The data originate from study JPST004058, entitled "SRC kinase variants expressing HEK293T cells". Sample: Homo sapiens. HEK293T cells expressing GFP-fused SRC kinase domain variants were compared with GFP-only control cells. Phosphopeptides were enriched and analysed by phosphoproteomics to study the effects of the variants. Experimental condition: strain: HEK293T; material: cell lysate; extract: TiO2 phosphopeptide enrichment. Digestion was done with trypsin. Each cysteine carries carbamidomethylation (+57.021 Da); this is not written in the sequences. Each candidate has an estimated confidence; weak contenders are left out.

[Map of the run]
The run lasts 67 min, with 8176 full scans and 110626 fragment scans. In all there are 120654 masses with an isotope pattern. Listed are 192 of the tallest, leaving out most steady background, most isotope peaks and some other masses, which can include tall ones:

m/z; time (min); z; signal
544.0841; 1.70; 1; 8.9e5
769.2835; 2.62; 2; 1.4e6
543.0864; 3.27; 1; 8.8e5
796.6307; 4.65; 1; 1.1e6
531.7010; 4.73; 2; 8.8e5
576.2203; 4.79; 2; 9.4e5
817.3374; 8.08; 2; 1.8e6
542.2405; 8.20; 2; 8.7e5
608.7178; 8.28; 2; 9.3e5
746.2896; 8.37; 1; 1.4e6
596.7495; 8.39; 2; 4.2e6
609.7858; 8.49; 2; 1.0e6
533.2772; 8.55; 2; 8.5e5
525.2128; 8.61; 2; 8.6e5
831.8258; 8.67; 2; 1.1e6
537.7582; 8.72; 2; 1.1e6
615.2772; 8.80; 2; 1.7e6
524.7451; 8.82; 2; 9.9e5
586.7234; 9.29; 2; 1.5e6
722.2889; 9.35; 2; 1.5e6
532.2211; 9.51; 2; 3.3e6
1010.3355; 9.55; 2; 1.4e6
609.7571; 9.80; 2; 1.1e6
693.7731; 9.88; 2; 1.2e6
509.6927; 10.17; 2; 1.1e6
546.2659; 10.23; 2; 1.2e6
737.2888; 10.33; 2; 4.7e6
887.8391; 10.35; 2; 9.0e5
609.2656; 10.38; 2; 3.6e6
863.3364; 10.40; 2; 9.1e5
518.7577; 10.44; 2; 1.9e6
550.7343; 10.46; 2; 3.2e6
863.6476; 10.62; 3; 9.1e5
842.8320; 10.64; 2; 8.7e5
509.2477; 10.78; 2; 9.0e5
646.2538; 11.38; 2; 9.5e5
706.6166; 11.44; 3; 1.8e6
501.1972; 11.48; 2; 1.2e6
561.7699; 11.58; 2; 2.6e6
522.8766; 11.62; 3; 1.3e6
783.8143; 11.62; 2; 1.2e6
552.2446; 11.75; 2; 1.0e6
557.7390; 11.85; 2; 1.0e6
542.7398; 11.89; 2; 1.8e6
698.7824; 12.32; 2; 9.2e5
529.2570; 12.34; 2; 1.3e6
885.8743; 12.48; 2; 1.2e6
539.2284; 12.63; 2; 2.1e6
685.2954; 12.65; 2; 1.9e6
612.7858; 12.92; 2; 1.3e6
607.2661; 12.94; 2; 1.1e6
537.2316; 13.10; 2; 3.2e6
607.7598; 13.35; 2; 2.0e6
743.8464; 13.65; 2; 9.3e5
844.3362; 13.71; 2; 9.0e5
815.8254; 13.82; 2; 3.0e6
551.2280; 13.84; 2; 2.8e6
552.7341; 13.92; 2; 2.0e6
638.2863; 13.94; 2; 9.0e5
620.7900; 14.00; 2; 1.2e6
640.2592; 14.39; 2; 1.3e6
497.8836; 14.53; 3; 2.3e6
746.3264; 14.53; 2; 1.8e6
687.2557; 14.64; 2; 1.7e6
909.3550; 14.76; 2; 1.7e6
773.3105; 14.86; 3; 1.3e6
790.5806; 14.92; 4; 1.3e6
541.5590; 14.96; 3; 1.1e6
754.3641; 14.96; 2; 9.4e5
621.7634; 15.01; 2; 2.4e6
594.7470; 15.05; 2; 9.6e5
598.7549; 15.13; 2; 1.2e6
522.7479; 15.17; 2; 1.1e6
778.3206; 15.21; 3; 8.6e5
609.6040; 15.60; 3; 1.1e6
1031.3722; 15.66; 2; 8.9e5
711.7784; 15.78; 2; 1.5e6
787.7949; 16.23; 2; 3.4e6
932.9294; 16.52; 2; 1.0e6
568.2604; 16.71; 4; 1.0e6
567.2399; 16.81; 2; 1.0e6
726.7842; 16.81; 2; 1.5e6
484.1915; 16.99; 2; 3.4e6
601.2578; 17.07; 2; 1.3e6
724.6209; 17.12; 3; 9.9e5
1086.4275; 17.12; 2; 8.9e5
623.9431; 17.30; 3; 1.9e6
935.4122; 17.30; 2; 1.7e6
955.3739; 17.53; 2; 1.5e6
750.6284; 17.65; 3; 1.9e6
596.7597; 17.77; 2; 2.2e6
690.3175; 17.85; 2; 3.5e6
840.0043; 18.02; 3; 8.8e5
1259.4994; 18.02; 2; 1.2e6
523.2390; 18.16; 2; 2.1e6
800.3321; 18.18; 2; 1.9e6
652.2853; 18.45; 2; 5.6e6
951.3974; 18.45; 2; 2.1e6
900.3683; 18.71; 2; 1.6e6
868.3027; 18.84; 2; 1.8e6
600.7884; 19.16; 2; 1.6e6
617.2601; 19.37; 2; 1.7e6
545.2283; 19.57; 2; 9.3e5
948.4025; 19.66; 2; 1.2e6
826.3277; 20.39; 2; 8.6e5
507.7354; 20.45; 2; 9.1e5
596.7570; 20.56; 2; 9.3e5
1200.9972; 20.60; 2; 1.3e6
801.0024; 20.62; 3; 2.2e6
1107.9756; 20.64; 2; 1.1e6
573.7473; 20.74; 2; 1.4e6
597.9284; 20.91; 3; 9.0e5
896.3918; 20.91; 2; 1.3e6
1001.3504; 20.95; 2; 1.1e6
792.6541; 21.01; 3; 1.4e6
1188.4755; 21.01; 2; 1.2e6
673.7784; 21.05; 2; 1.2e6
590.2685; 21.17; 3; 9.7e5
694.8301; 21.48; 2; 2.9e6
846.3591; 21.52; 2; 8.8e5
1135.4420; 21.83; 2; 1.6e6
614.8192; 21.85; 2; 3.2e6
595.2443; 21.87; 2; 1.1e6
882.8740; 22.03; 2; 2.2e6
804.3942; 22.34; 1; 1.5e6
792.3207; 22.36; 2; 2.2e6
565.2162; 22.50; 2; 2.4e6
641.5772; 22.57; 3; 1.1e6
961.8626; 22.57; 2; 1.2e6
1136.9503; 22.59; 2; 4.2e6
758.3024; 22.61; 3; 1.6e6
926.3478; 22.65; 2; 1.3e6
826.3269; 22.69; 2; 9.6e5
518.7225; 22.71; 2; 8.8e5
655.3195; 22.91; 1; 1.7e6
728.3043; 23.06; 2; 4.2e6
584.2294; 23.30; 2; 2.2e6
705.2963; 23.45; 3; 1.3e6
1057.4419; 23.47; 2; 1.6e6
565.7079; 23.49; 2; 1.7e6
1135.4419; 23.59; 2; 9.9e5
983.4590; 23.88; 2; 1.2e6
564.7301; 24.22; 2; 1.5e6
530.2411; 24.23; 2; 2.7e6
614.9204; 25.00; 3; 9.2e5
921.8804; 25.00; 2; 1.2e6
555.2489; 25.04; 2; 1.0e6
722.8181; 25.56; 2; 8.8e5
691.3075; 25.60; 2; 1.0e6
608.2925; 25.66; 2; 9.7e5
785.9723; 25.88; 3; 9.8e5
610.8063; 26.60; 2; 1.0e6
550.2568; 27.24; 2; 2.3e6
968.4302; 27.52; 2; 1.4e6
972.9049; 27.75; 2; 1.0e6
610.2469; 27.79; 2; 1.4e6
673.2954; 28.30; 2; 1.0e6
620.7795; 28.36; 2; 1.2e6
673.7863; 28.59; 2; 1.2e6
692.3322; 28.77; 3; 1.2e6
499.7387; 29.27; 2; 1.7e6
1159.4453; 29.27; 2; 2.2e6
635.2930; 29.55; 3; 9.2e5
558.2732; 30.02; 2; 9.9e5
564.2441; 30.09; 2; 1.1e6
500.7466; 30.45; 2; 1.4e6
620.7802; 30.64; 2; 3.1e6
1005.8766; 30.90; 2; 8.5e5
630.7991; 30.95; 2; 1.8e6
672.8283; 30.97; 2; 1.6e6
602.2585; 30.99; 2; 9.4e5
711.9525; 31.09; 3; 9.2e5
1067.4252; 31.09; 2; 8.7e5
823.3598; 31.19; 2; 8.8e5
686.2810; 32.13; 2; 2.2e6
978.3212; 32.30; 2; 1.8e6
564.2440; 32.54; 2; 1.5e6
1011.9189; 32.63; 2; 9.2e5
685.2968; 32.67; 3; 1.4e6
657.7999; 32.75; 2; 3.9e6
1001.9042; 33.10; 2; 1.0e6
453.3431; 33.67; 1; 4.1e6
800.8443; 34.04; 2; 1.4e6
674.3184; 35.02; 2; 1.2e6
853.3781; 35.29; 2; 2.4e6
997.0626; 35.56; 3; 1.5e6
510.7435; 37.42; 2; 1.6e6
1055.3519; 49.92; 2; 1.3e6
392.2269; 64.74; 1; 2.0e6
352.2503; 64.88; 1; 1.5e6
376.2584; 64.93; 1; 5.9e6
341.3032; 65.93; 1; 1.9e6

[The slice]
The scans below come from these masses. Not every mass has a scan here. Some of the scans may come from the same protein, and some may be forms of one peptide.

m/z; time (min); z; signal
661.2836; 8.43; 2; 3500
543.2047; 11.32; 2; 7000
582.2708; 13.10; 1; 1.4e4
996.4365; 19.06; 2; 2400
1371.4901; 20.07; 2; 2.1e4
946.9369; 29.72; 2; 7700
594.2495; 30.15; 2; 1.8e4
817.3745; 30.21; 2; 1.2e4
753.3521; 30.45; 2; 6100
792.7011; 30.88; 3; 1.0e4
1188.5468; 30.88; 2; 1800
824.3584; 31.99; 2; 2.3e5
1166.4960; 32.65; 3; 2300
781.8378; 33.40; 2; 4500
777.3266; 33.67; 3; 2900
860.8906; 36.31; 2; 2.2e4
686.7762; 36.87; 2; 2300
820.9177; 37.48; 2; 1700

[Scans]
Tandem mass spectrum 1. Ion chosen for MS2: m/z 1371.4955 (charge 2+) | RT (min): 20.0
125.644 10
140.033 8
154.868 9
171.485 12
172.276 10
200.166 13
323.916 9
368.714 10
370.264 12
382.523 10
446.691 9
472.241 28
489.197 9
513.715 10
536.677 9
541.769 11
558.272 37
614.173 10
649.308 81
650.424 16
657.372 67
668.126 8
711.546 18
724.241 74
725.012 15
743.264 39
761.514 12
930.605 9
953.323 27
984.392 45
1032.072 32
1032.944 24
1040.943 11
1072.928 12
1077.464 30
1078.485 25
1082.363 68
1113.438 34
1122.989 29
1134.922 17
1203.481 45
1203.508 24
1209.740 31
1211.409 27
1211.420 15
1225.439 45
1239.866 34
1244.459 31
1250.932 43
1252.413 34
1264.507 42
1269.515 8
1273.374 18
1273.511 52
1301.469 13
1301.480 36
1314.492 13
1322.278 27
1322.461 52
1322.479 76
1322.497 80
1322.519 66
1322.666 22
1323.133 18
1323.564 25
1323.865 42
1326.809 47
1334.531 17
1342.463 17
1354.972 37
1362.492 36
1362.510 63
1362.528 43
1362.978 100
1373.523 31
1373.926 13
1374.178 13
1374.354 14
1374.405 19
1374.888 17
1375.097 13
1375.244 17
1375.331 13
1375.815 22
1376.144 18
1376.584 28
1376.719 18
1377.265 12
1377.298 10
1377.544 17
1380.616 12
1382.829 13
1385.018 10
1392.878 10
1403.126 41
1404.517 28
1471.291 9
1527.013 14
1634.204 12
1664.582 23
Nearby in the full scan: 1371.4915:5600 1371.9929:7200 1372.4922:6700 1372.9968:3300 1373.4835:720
Proposed sequence: LQEEGGGS(+79.97)DEEETGS(+79.97)PSEDGMQSAR
P(correct): 75%
Also possible: LQEEGGGS(+79.97)DEEETGSPS(+79.97)EDGMQSAR [5%]
The peaks do not settle the modification site.
Fragment ions for the first candidate:
649.308  y6
1077.464  y10
1244.459  y11
1301.480  y12
953.323  b9
1082.363  b10
1211.409  b11
1203.508  y12-H3PO4
984.392  b10-H3PO4
1113.438  b11-H3PO4
1664.582  b16-H3PO4
1322.497  prec-H3PO4++
1362.492  prec-H2O++
1362.978  prec-NH3++

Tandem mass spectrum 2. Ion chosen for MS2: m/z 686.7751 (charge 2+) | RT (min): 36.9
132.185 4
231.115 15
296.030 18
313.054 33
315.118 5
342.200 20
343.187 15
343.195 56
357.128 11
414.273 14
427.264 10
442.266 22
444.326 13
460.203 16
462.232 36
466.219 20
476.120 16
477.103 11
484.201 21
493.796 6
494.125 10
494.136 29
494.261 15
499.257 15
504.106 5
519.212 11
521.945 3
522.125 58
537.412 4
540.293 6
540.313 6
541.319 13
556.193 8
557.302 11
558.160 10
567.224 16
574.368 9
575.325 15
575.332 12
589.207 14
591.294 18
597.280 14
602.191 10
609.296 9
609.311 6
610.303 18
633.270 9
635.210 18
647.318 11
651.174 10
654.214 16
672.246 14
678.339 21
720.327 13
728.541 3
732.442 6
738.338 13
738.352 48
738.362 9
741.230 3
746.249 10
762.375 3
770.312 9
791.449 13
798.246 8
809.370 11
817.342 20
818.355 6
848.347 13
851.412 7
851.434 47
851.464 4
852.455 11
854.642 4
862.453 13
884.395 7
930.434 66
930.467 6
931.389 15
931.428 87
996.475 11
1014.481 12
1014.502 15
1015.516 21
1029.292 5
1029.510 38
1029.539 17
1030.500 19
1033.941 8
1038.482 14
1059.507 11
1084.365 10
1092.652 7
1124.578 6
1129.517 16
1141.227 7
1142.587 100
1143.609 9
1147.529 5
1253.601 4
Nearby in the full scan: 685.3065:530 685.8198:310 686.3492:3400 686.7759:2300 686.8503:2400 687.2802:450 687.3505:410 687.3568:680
Proposed sequence: Y(+79.97)DYLEFTDAR
P(correct): 99%
Also possible: -
Fragment ions:
462.232  y4
609.296  y5
738.338  y6
851.434  y7
1014.481  y8
1129.517  y9
522.125  b3
635.210  b4
591.294  y5-H2O
720.327  y6-H2O
996.475  y8-H2O
746.249  b5-H2O
494.136  a3

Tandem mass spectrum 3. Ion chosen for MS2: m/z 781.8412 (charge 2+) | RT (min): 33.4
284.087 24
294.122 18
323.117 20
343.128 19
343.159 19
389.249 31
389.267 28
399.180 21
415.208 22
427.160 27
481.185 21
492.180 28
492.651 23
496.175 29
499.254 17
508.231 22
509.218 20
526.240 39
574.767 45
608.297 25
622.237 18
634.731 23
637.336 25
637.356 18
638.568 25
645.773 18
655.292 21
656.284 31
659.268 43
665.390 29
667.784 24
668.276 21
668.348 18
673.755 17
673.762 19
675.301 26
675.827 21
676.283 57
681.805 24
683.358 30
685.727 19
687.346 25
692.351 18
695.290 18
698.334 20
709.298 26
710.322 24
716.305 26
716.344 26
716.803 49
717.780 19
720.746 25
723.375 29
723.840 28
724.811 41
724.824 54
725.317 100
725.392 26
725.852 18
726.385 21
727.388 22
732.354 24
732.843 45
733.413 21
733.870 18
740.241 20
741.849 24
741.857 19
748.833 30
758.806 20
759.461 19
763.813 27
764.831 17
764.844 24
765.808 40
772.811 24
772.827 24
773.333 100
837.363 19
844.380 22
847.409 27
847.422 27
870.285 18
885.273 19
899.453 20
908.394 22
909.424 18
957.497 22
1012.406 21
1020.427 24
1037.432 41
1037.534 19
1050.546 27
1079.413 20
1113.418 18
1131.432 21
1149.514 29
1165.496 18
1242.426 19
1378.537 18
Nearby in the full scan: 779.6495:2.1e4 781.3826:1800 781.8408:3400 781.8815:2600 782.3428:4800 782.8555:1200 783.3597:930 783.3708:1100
Proposed sequence: NPWQEY(+79.97)NYLQK
P(correct): 95%
Also possible: -
Fragment ions:
908.394  y6
1037.432  y7
1165.496  y8
676.283  y9++
724.811  y10++
526.240  b4
655.292  b5
1020.427  y7-NH3
667.784  y9-NH3++
716.305  y10-NH3++
508.231  b4-H2O
509.218  b4-NH3
732.843  prec-H3PO4++
772.827  prec-H2O++
773.333  prec-NH3++

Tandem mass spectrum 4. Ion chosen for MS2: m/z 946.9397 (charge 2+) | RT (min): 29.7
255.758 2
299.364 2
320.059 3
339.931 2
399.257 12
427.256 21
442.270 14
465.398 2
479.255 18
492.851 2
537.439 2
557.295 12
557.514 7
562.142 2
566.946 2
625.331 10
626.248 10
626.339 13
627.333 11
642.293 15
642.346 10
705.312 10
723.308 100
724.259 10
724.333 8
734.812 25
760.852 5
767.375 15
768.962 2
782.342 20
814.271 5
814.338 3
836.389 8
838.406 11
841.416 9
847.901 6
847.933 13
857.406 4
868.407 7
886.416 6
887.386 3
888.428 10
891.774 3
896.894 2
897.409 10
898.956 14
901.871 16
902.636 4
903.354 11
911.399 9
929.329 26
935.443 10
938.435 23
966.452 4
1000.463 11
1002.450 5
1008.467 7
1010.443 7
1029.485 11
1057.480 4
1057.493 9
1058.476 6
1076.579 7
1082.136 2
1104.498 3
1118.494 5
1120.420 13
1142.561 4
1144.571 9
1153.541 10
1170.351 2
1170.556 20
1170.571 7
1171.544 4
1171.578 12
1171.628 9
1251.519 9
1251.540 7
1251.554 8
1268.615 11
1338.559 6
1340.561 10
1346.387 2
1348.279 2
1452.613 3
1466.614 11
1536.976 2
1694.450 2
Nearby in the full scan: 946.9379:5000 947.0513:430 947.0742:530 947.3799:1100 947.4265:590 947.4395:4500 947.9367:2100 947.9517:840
Proposed sequence: AELLQSDENGIPSS(+79.97)PQK
P(correct): 80%
Also possible: AELLQSDENGIPS(+79.97)SPQK [20%]
The peaks do not settle the modification site.
Fragment ions for the first candidate:
626.248  y5
723.308  y6
836.389  y7
1251.519  y11
1338.559  y12
1466.614  y13
427.256  b4
642.346  b6
886.416  b8
1000.463  b9
1057.480  b10
1170.571  b11
1118.494  y10-H2O
868.407  b8-H2O
1153.541  b11-NH3
1029.485  a10
938.435  prec-NH3++
442.270  internal-LLQS

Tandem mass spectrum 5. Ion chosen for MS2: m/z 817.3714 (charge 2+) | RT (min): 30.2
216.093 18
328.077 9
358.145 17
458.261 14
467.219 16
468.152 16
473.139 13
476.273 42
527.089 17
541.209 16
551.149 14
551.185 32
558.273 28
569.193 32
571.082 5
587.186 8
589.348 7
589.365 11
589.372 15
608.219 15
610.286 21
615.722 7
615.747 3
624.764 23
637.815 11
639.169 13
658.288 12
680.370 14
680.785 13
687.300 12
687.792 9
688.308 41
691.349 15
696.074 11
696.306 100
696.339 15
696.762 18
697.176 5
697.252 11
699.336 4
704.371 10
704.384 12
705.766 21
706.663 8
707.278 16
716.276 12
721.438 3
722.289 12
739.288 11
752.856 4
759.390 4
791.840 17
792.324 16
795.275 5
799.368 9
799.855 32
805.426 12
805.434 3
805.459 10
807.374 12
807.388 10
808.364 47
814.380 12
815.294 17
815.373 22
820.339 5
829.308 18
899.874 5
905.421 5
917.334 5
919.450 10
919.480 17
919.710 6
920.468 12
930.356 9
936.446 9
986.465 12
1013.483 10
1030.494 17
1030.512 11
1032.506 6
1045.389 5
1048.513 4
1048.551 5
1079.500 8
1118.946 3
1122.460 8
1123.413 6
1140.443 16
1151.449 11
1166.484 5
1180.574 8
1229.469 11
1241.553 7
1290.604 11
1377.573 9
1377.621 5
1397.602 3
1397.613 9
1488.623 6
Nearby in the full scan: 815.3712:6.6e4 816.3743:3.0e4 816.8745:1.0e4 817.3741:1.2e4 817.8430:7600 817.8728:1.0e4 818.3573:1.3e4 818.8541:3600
Proposed sequence: ELTY(+79.97)QNTDLSEIK
P(correct): 98%
Also possible: -
Fragment ions:
476.273  y4
589.348  y5
704.384  y6
805.434  y7
919.480  y8
696.306  y11++
752.856  y12++
829.308  b6
930.356  b7
1045.389  b8
458.261  y4-H2O
1030.512  y9-NH3
687.300  y11-H2O++
687.792  y11-NH3++
569.193  b4-H2O
697.252  b5-H2O
1140.443  b9-H2O
808.364  prec-H2O++
587.186  internal-TY(+79.97)QN

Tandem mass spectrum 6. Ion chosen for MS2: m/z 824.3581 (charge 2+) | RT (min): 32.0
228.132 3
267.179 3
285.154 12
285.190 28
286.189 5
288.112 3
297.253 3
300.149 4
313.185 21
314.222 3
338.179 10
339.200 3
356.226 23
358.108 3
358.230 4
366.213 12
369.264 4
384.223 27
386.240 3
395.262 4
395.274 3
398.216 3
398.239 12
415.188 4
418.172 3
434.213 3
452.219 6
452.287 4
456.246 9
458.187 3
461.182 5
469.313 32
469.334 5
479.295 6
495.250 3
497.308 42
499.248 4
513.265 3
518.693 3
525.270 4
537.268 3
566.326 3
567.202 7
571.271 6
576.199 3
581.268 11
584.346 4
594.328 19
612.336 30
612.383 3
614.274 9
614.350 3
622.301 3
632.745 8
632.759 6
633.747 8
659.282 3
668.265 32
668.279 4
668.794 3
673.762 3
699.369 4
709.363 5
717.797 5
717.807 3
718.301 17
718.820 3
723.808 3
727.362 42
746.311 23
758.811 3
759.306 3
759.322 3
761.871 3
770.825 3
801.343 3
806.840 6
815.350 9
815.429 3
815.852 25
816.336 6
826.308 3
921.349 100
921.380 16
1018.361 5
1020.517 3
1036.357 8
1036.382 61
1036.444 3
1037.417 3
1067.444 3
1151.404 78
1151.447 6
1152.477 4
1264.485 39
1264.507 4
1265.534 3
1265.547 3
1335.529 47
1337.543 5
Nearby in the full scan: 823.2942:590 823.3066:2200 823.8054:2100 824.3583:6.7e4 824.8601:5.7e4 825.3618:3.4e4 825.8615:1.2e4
Proposed sequence: GVGVALDDPY(+79.97)ENYR
P(correct): 99%
Also possible: -
Fragment ions:
338.179  y2
452.219  y3
581.268  y4
921.349  y6
1036.382  y7
518.693  y7++
1151.404  y8
576.199  y8++
1264.485  y9
632.745  y9++
1335.529  y10
668.265  y10++
717.797  y11++
746.311  y12++
313.185  b4
384.223  b5
497.308  b6
612.336  b7
727.362  b8
1067.444  b10
434.213  y3-H2O
1018.361  y7-H2O
567.202  y8-H2O++
366.213  b5-H2O
479.295  b6-H2O
594.328  b7-H2O
285.190  a4
356.226  a5
469.313  a6
699.369  a8
815.350  prec-H2O++
815.852  prec-NH3++
228.132  internal-GVA

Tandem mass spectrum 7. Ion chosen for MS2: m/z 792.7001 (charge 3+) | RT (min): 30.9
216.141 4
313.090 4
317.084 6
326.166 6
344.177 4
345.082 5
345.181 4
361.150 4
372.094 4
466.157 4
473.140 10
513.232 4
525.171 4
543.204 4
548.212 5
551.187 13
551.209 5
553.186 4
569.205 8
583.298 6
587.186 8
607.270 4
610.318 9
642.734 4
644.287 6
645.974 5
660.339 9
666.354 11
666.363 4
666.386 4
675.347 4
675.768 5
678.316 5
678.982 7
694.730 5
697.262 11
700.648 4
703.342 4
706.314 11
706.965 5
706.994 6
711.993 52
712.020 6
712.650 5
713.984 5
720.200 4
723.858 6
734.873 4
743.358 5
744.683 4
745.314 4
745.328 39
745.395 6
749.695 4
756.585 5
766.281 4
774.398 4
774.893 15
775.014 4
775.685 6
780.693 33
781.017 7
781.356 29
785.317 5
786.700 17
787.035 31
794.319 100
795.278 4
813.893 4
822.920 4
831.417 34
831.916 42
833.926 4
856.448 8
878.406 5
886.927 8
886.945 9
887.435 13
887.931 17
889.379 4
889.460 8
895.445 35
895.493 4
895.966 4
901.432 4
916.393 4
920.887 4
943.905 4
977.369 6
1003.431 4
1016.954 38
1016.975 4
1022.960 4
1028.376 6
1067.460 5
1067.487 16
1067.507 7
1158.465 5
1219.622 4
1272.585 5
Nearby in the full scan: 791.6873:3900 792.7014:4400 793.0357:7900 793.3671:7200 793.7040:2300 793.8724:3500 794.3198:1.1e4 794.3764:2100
Proposed sequence: ELTY(+79.97)QNTDLSEIKEEEQVK
P(correct): 99%
Also possible: -
Fragment ions:
889.460  y7
666.354  y11++
723.858  y12++
774.398  y13++
831.417  y14++
895.445  y15++
1016.954  y16++
1067.487  y17++
711.993  y17+++
344.177  b3
1158.465  b9
743.358  y6-H2O
886.927  y15-NH3++
326.166  b3-H2O
569.205  b4-H2O
697.262  b5-H2O
1028.376  b8-NH3
786.700  prec-H2O+++
787.035  prec-NH3+++
473.140  internal-TY(+79.97)Q
587.186  internal-TY(+79.97)QN
831.916  y14++ 13C
887.435  y15-NH3++ 13C
887.931  y15-NH3++ 13C2

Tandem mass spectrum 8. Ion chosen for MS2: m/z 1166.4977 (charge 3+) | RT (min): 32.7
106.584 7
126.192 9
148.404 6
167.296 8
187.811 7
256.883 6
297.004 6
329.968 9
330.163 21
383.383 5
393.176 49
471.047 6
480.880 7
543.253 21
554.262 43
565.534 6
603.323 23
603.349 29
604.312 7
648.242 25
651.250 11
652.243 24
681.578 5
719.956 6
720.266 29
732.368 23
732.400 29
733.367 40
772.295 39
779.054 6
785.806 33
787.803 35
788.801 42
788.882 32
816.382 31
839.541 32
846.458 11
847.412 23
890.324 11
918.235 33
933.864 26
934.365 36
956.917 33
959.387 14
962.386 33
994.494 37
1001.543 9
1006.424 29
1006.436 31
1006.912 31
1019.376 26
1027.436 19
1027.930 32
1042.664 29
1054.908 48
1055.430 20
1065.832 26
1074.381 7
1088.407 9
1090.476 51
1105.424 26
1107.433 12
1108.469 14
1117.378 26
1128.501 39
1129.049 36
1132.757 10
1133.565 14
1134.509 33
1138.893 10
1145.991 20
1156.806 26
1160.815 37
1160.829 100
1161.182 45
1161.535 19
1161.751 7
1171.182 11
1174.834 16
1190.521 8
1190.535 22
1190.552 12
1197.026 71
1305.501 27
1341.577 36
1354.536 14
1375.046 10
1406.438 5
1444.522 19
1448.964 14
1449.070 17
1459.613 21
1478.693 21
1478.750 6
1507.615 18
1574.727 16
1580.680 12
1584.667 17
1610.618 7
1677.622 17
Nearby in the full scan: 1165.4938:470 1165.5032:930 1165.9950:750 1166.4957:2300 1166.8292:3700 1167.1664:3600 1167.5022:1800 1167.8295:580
Proposed sequence: TEVPGS(+79.97)PAGTEGNCQEATGPSTVDTQNEPLDMK
P(correct): 85%
Also possible: -
Fragment ions:
393.176  y3
603.323  y5
732.368  y6
1190.535  y10
1574.727  y14
816.382  y15++
1507.615  y28++
1584.667  y30++
330.163  b3
651.250  b6
959.387  b10-H2O
1677.622  b16-NH3
1160.815  prec-NH3+++

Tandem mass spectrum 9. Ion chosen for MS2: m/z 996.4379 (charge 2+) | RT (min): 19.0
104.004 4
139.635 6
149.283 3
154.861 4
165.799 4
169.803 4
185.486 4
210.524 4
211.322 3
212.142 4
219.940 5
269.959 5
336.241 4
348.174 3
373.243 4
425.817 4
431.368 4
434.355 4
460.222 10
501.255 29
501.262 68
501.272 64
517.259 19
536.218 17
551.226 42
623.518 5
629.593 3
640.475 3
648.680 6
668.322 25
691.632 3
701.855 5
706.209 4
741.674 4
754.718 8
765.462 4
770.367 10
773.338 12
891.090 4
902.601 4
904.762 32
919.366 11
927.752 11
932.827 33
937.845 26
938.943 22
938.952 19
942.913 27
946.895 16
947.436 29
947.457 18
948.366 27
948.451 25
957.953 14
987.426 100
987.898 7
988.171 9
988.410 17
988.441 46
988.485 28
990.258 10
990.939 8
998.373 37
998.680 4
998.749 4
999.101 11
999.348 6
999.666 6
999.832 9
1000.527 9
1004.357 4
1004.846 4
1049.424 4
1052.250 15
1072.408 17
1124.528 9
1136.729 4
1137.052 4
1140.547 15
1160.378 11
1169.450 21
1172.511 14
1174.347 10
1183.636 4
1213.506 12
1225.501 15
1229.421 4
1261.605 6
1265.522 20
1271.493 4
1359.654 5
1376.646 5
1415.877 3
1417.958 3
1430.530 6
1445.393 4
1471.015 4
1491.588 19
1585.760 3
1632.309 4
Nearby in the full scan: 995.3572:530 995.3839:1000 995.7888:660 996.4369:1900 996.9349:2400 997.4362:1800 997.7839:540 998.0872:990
Proposed sequence: EEEVERPVS(+79.97)SPGDPEQK
P(correct): 35%
Also possible: EEEVERPVSS(+79.97)PGDPEQK [25%]
The peaks do not settle the modification site.
Fragment ions for the first candidate:
501.262  y4
770.367  y7
1376.646  y12
1491.588  b13
1124.528  b10-H3PO4
947.436  prec-H3PO4++
987.426  prec-H2O++

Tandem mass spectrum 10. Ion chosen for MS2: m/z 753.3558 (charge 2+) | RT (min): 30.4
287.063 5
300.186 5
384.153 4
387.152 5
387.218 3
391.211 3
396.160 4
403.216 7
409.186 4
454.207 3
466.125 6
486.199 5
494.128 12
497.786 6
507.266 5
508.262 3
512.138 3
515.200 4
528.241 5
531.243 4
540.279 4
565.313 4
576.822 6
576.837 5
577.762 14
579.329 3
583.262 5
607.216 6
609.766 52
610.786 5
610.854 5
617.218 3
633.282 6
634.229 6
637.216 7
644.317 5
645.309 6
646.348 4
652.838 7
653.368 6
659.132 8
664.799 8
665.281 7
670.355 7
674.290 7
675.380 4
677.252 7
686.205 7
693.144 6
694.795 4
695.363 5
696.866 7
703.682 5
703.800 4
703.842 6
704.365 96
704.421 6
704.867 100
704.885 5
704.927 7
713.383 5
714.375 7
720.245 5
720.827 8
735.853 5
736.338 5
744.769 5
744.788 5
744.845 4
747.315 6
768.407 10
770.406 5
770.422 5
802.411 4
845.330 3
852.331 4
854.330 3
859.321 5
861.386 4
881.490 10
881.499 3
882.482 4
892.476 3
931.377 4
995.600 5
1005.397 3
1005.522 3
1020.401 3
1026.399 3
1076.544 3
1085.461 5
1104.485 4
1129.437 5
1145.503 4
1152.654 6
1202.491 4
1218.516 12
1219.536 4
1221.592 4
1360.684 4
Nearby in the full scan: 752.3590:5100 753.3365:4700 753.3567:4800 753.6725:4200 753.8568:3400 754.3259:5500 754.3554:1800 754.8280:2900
Proposed sequence: S(+79.97)GEGTLLDLHQQK
P(correct): 99%
Also possible: -
Fragment ions:
540.279  y4
653.368  y5
768.407  y6
881.490  y7
497.786  y8++
1152.654  y10
576.822  y10++
512.138  b5
494.128  b5-H2O
607.216  b6-H2O
1085.461  b10-H2O
704.365  prec-H3PO4++
744.845  prec-NH3++
507.266  internal-LHQQ
704.867  prec-H3PO4++ 13C

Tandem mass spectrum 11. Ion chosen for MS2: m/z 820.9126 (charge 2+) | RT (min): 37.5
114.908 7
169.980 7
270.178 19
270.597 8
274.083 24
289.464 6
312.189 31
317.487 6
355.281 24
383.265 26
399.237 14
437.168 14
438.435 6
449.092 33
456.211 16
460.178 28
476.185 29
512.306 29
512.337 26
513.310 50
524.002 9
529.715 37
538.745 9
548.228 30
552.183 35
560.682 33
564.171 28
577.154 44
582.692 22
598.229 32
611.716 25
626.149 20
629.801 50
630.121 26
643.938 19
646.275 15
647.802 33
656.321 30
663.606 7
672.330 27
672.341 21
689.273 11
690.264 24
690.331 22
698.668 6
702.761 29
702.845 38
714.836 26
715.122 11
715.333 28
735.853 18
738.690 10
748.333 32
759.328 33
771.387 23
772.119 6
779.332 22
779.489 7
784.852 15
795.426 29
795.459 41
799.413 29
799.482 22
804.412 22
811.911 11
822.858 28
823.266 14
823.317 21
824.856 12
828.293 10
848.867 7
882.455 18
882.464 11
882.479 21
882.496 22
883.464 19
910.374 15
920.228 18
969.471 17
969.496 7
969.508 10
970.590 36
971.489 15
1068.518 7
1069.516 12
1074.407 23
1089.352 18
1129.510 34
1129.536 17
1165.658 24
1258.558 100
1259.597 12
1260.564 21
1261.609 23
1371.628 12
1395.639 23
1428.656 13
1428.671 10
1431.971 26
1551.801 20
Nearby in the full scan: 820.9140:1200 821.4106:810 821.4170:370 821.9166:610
Proposed sequence: VIGIECSSISDYAVK
P(correct): 99%
Also possible: -
Fragment ions:
795.426  y7
882.455  y8
969.496  y9
1129.510  y10
1258.558  y11
1371.628  y12
1428.671  y13
714.836  y13++
771.387  y14++
270.178  b3
383.265  b4
512.306  b5
672.341  b6
1395.639  b13
811.911  prec-H2O++
715.333  y13++ 13C

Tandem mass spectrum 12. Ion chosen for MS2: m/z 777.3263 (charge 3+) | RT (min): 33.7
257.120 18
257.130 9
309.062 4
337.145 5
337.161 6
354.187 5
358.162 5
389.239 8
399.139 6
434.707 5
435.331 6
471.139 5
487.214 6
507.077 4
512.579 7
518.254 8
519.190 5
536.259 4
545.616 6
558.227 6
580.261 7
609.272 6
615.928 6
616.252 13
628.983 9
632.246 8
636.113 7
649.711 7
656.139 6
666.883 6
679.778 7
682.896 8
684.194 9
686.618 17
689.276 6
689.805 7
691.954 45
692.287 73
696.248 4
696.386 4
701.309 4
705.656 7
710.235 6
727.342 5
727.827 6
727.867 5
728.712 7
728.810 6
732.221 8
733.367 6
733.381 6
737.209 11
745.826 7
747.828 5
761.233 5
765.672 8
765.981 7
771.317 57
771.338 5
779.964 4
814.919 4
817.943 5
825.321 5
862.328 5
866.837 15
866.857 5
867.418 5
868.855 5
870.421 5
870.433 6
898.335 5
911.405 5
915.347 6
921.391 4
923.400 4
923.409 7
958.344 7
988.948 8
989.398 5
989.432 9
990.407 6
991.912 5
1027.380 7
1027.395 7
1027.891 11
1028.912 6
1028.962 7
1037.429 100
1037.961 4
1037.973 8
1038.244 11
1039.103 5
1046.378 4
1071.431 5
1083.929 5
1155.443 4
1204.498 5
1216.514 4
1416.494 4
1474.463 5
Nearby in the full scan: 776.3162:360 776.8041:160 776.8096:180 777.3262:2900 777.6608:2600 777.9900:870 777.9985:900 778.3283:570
Proposed sequence: QQPMIY(+79.97)ICGECHTENEIK
P(correct): 90%
Also possible: -
Fragment ions:
389.239  y3
733.367  y6
870.433  y7
580.261  y9++
1216.514  y10
866.837  y13++
1037.429  y16++
691.954  y16+++
257.120  b2
679.778  y11-H2O++
1028.912  y16-NH3++
337.145  b3-NH3
1027.380  b16-NH3++
1083.929  b17-NH3++
771.317  prec-H2O+++
692.287  y16+++ 13C

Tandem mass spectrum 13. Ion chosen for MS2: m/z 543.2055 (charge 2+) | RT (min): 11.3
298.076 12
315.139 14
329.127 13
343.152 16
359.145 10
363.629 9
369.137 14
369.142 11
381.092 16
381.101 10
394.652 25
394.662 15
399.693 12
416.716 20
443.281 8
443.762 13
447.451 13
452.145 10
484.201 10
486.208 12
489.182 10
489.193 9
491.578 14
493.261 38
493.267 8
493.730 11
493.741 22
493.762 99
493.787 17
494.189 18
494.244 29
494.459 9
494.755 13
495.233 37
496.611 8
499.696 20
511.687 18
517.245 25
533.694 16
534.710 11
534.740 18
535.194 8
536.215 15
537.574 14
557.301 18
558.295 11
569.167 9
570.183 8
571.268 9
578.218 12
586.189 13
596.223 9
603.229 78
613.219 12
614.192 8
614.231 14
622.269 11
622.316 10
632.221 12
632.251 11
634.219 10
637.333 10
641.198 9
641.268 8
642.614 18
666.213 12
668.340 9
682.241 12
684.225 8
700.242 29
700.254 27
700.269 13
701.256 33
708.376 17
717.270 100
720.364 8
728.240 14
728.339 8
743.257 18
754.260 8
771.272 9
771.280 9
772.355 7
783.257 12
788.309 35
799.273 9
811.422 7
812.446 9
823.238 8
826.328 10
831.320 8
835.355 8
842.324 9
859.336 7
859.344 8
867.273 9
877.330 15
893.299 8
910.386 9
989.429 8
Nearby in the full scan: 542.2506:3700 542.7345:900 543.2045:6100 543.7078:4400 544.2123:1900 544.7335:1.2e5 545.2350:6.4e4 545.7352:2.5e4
Proposed sequence: no reliable match

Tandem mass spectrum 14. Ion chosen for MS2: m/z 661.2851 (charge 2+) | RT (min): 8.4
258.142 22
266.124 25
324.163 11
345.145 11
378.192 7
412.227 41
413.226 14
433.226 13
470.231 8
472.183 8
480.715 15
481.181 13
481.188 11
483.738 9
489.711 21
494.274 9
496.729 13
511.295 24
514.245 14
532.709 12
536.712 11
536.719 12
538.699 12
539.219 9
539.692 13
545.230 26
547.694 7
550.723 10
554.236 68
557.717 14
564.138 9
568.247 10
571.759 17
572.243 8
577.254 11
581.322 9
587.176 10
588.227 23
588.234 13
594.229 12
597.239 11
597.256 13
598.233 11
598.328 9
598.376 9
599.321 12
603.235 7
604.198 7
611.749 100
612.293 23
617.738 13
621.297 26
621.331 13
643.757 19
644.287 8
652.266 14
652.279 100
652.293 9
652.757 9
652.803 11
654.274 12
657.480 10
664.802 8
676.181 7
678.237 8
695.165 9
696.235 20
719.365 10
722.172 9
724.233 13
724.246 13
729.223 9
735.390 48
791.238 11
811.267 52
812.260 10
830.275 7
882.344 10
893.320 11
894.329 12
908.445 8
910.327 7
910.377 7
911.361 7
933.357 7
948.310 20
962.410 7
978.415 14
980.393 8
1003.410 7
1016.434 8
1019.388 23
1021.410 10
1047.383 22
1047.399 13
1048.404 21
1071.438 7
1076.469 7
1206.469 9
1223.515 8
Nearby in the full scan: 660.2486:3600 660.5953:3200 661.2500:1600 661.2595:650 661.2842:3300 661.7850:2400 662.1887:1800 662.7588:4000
Proposed sequence: VDEY(+79.97)HSVHQK
P(correct): 99%
Also possible: -
Fragment ions:
412.227  y3
511.295  y4
598.328  y5
735.390  y6
978.415  y7
489.711  y7++
554.236  y8++
611.749  y9++
587.176  b4
724.233  b5
811.267  b6
910.327  b7
1047.399  b8
588.227  b9++
258.142  y2-NH3
494.274  y4-NH3
480.715  y7-H2O++
545.230  y8-H2O++
603.235  y9-NH3++
696.235  a5
612.293  prec-H3PO4++
652.279  prec-H2O++
652.757  prec-NH3++
266.124  internal-HQ
324.163  internal-HSV

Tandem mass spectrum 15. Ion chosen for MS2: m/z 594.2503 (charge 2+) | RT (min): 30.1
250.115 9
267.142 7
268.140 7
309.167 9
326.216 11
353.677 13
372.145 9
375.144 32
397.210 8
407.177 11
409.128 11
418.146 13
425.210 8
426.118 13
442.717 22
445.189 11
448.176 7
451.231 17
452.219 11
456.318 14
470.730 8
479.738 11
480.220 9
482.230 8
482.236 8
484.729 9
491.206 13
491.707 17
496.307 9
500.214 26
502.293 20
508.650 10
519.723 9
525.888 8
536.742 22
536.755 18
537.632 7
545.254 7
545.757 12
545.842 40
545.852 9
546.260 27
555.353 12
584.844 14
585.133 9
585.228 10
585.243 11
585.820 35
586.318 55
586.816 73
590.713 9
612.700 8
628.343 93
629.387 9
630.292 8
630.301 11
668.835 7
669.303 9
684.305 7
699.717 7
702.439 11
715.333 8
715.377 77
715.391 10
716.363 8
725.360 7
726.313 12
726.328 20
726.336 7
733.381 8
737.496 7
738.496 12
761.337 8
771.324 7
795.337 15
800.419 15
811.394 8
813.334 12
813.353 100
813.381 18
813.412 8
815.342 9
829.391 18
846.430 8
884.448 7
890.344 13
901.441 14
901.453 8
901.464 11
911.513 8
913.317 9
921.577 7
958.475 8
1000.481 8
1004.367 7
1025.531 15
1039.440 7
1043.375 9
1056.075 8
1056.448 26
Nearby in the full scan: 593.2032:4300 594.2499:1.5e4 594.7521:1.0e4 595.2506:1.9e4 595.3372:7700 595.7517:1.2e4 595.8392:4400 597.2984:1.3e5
Proposed sequence: MGWSGS(+79.97)GGLGAK
P(correct): 99%
Also possible: -
Fragment ions:
502.293  y6
669.303  y7
726.313  y8
813.353  y9
407.177  y9++
500.214  y10++
1056.448  y11
375.144  b3
913.317  b9
628.343  y8-H3PO4
715.377  y9-H3PO4
795.337  y9-H2O
901.453  y10-H3PO4
451.231  y10-H3PO4++
491.206  y10-H2O++
491.707  y10-NH3++
958.475  y11-H3PO4
1039.440  y11-NH3
479.738  y11-H3PO4++
519.723  y11-H2O++
815.342  b9-H3PO4
545.254  prec-H3PO4++
585.243  prec-H2O++

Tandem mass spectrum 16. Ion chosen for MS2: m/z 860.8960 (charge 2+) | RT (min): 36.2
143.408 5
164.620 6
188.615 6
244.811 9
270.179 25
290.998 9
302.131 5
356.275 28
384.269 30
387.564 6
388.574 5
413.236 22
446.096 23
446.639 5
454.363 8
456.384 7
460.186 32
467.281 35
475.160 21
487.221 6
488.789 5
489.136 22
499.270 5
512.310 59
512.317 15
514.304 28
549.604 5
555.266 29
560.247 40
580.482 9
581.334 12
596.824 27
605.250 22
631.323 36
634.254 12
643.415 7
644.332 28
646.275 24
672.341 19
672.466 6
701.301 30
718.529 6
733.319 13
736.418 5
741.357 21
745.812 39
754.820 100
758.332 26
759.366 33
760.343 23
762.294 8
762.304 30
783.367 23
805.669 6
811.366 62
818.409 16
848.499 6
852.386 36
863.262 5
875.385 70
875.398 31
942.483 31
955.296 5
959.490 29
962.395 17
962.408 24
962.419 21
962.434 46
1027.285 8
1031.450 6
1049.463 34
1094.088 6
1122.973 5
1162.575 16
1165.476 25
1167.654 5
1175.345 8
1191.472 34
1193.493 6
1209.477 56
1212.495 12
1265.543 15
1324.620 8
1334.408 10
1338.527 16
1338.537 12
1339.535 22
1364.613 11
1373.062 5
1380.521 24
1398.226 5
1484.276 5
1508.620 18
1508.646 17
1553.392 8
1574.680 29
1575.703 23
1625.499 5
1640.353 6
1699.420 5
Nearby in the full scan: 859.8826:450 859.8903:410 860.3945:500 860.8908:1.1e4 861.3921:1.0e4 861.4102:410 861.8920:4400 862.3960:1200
Against scan 11, the neutral mass is about 79.97 Da heavier. Recurring here: scan 11's b3, b5 and b6. Shifted by that mass: scan 11's y7 to 875.385, y8 to 962.419, y9 to 1049.463, y10 to 1209.477, y11 to 1338.527.
Proposed sequence: VIGIECSSISDY(+79.97)AVK
P(correct): 99%
Also possible: -
Fragment ions:
560.247  y4
762.304  y6
875.385  y7
962.419  y8
1049.463  y9
1209.477  y10
605.250  y10++
1338.527  y11
1508.646  y13
754.820  y13++
811.366  y14++
270.179  b3
512.310  b5
672.341  b6
759.366  b7
959.490  b9
1574.680  b14
1031.450  y9-H2O
1191.472  y10-H2O
745.812  y13-H2O++
741.357  b7-H2O
852.386  prec-NH3++
413.236  internal-IGIE
446.096  internal-SDY(+79.97)
460.186  internal-GIEC
1339.535  y11 13C

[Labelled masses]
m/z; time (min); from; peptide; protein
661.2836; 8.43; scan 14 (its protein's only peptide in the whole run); VDEY(+79.97)HSVHQK; BBS2 (rests on one peptide)
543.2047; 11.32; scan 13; unknown; -
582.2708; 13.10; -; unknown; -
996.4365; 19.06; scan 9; EEEVERPVS(+79.97)SPGDPEQK (only a guess); ZZEF1, if the peptide is right
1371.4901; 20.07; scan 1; LQEEGGGS(+79.97)DEEETGS(+79.97)PSEDGMQSAR (site uncertain); PWP1
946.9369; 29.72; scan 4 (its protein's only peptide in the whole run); AELLQSDENGIPSS(+79.97)PQK (site uncertain); SLC29A2 (rests on one peptide)
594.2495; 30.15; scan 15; MGWSGS(+79.97)GGLGAK; CHERP
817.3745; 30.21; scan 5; ELTY(+79.97)QNTDLSEIK; LRRFIP1
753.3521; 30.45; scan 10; S(+79.97)GEGTLLDLHQQK; CEP131
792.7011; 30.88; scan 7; ELTY(+79.97)QNTDLSEIKEEEQVK; LRRFIP1
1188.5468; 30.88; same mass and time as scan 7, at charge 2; ELTY(+79.97)QNTDLSEIKEEEQVK; LRRFIP1
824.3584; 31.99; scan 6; GVGVALDDPY(+79.97)ENYR; CHERP
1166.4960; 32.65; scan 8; TEVPGS(+79.97)PAGTEGNCQEATGPSTVDTQNEPLDMK; LRRFIP1
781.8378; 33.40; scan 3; NPWQEY(+79.97)NYLQK; COG7
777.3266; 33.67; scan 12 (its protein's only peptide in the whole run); QQPMIY(+79.97)ICGECHTENEIK; POLR2K (rests on one peptide)
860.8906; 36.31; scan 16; VIGIECSSISDY(+79.97)AVK; PRMT1
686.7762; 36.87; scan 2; Y(+79.97)DYLEFTDAR; ZZEF1
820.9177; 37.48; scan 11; VIGIECSSISDYAVK; PRMT1

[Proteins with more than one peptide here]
- Scans 5, 7 and 8: 3 peptides of Leucine-rich repeat flightless-interacting protein 1 (LRRFIP1, Q32MZ4). These scans cover residues 516-548 and 594-612 of its 808 residues.
- Scans 6 and 15: 2 peptides of Calcium homeostasis endoplasmic reticulum protein (CHERP, Q8IWX8). These scans cover residues 852-863 and 885-898 of its 916 residues.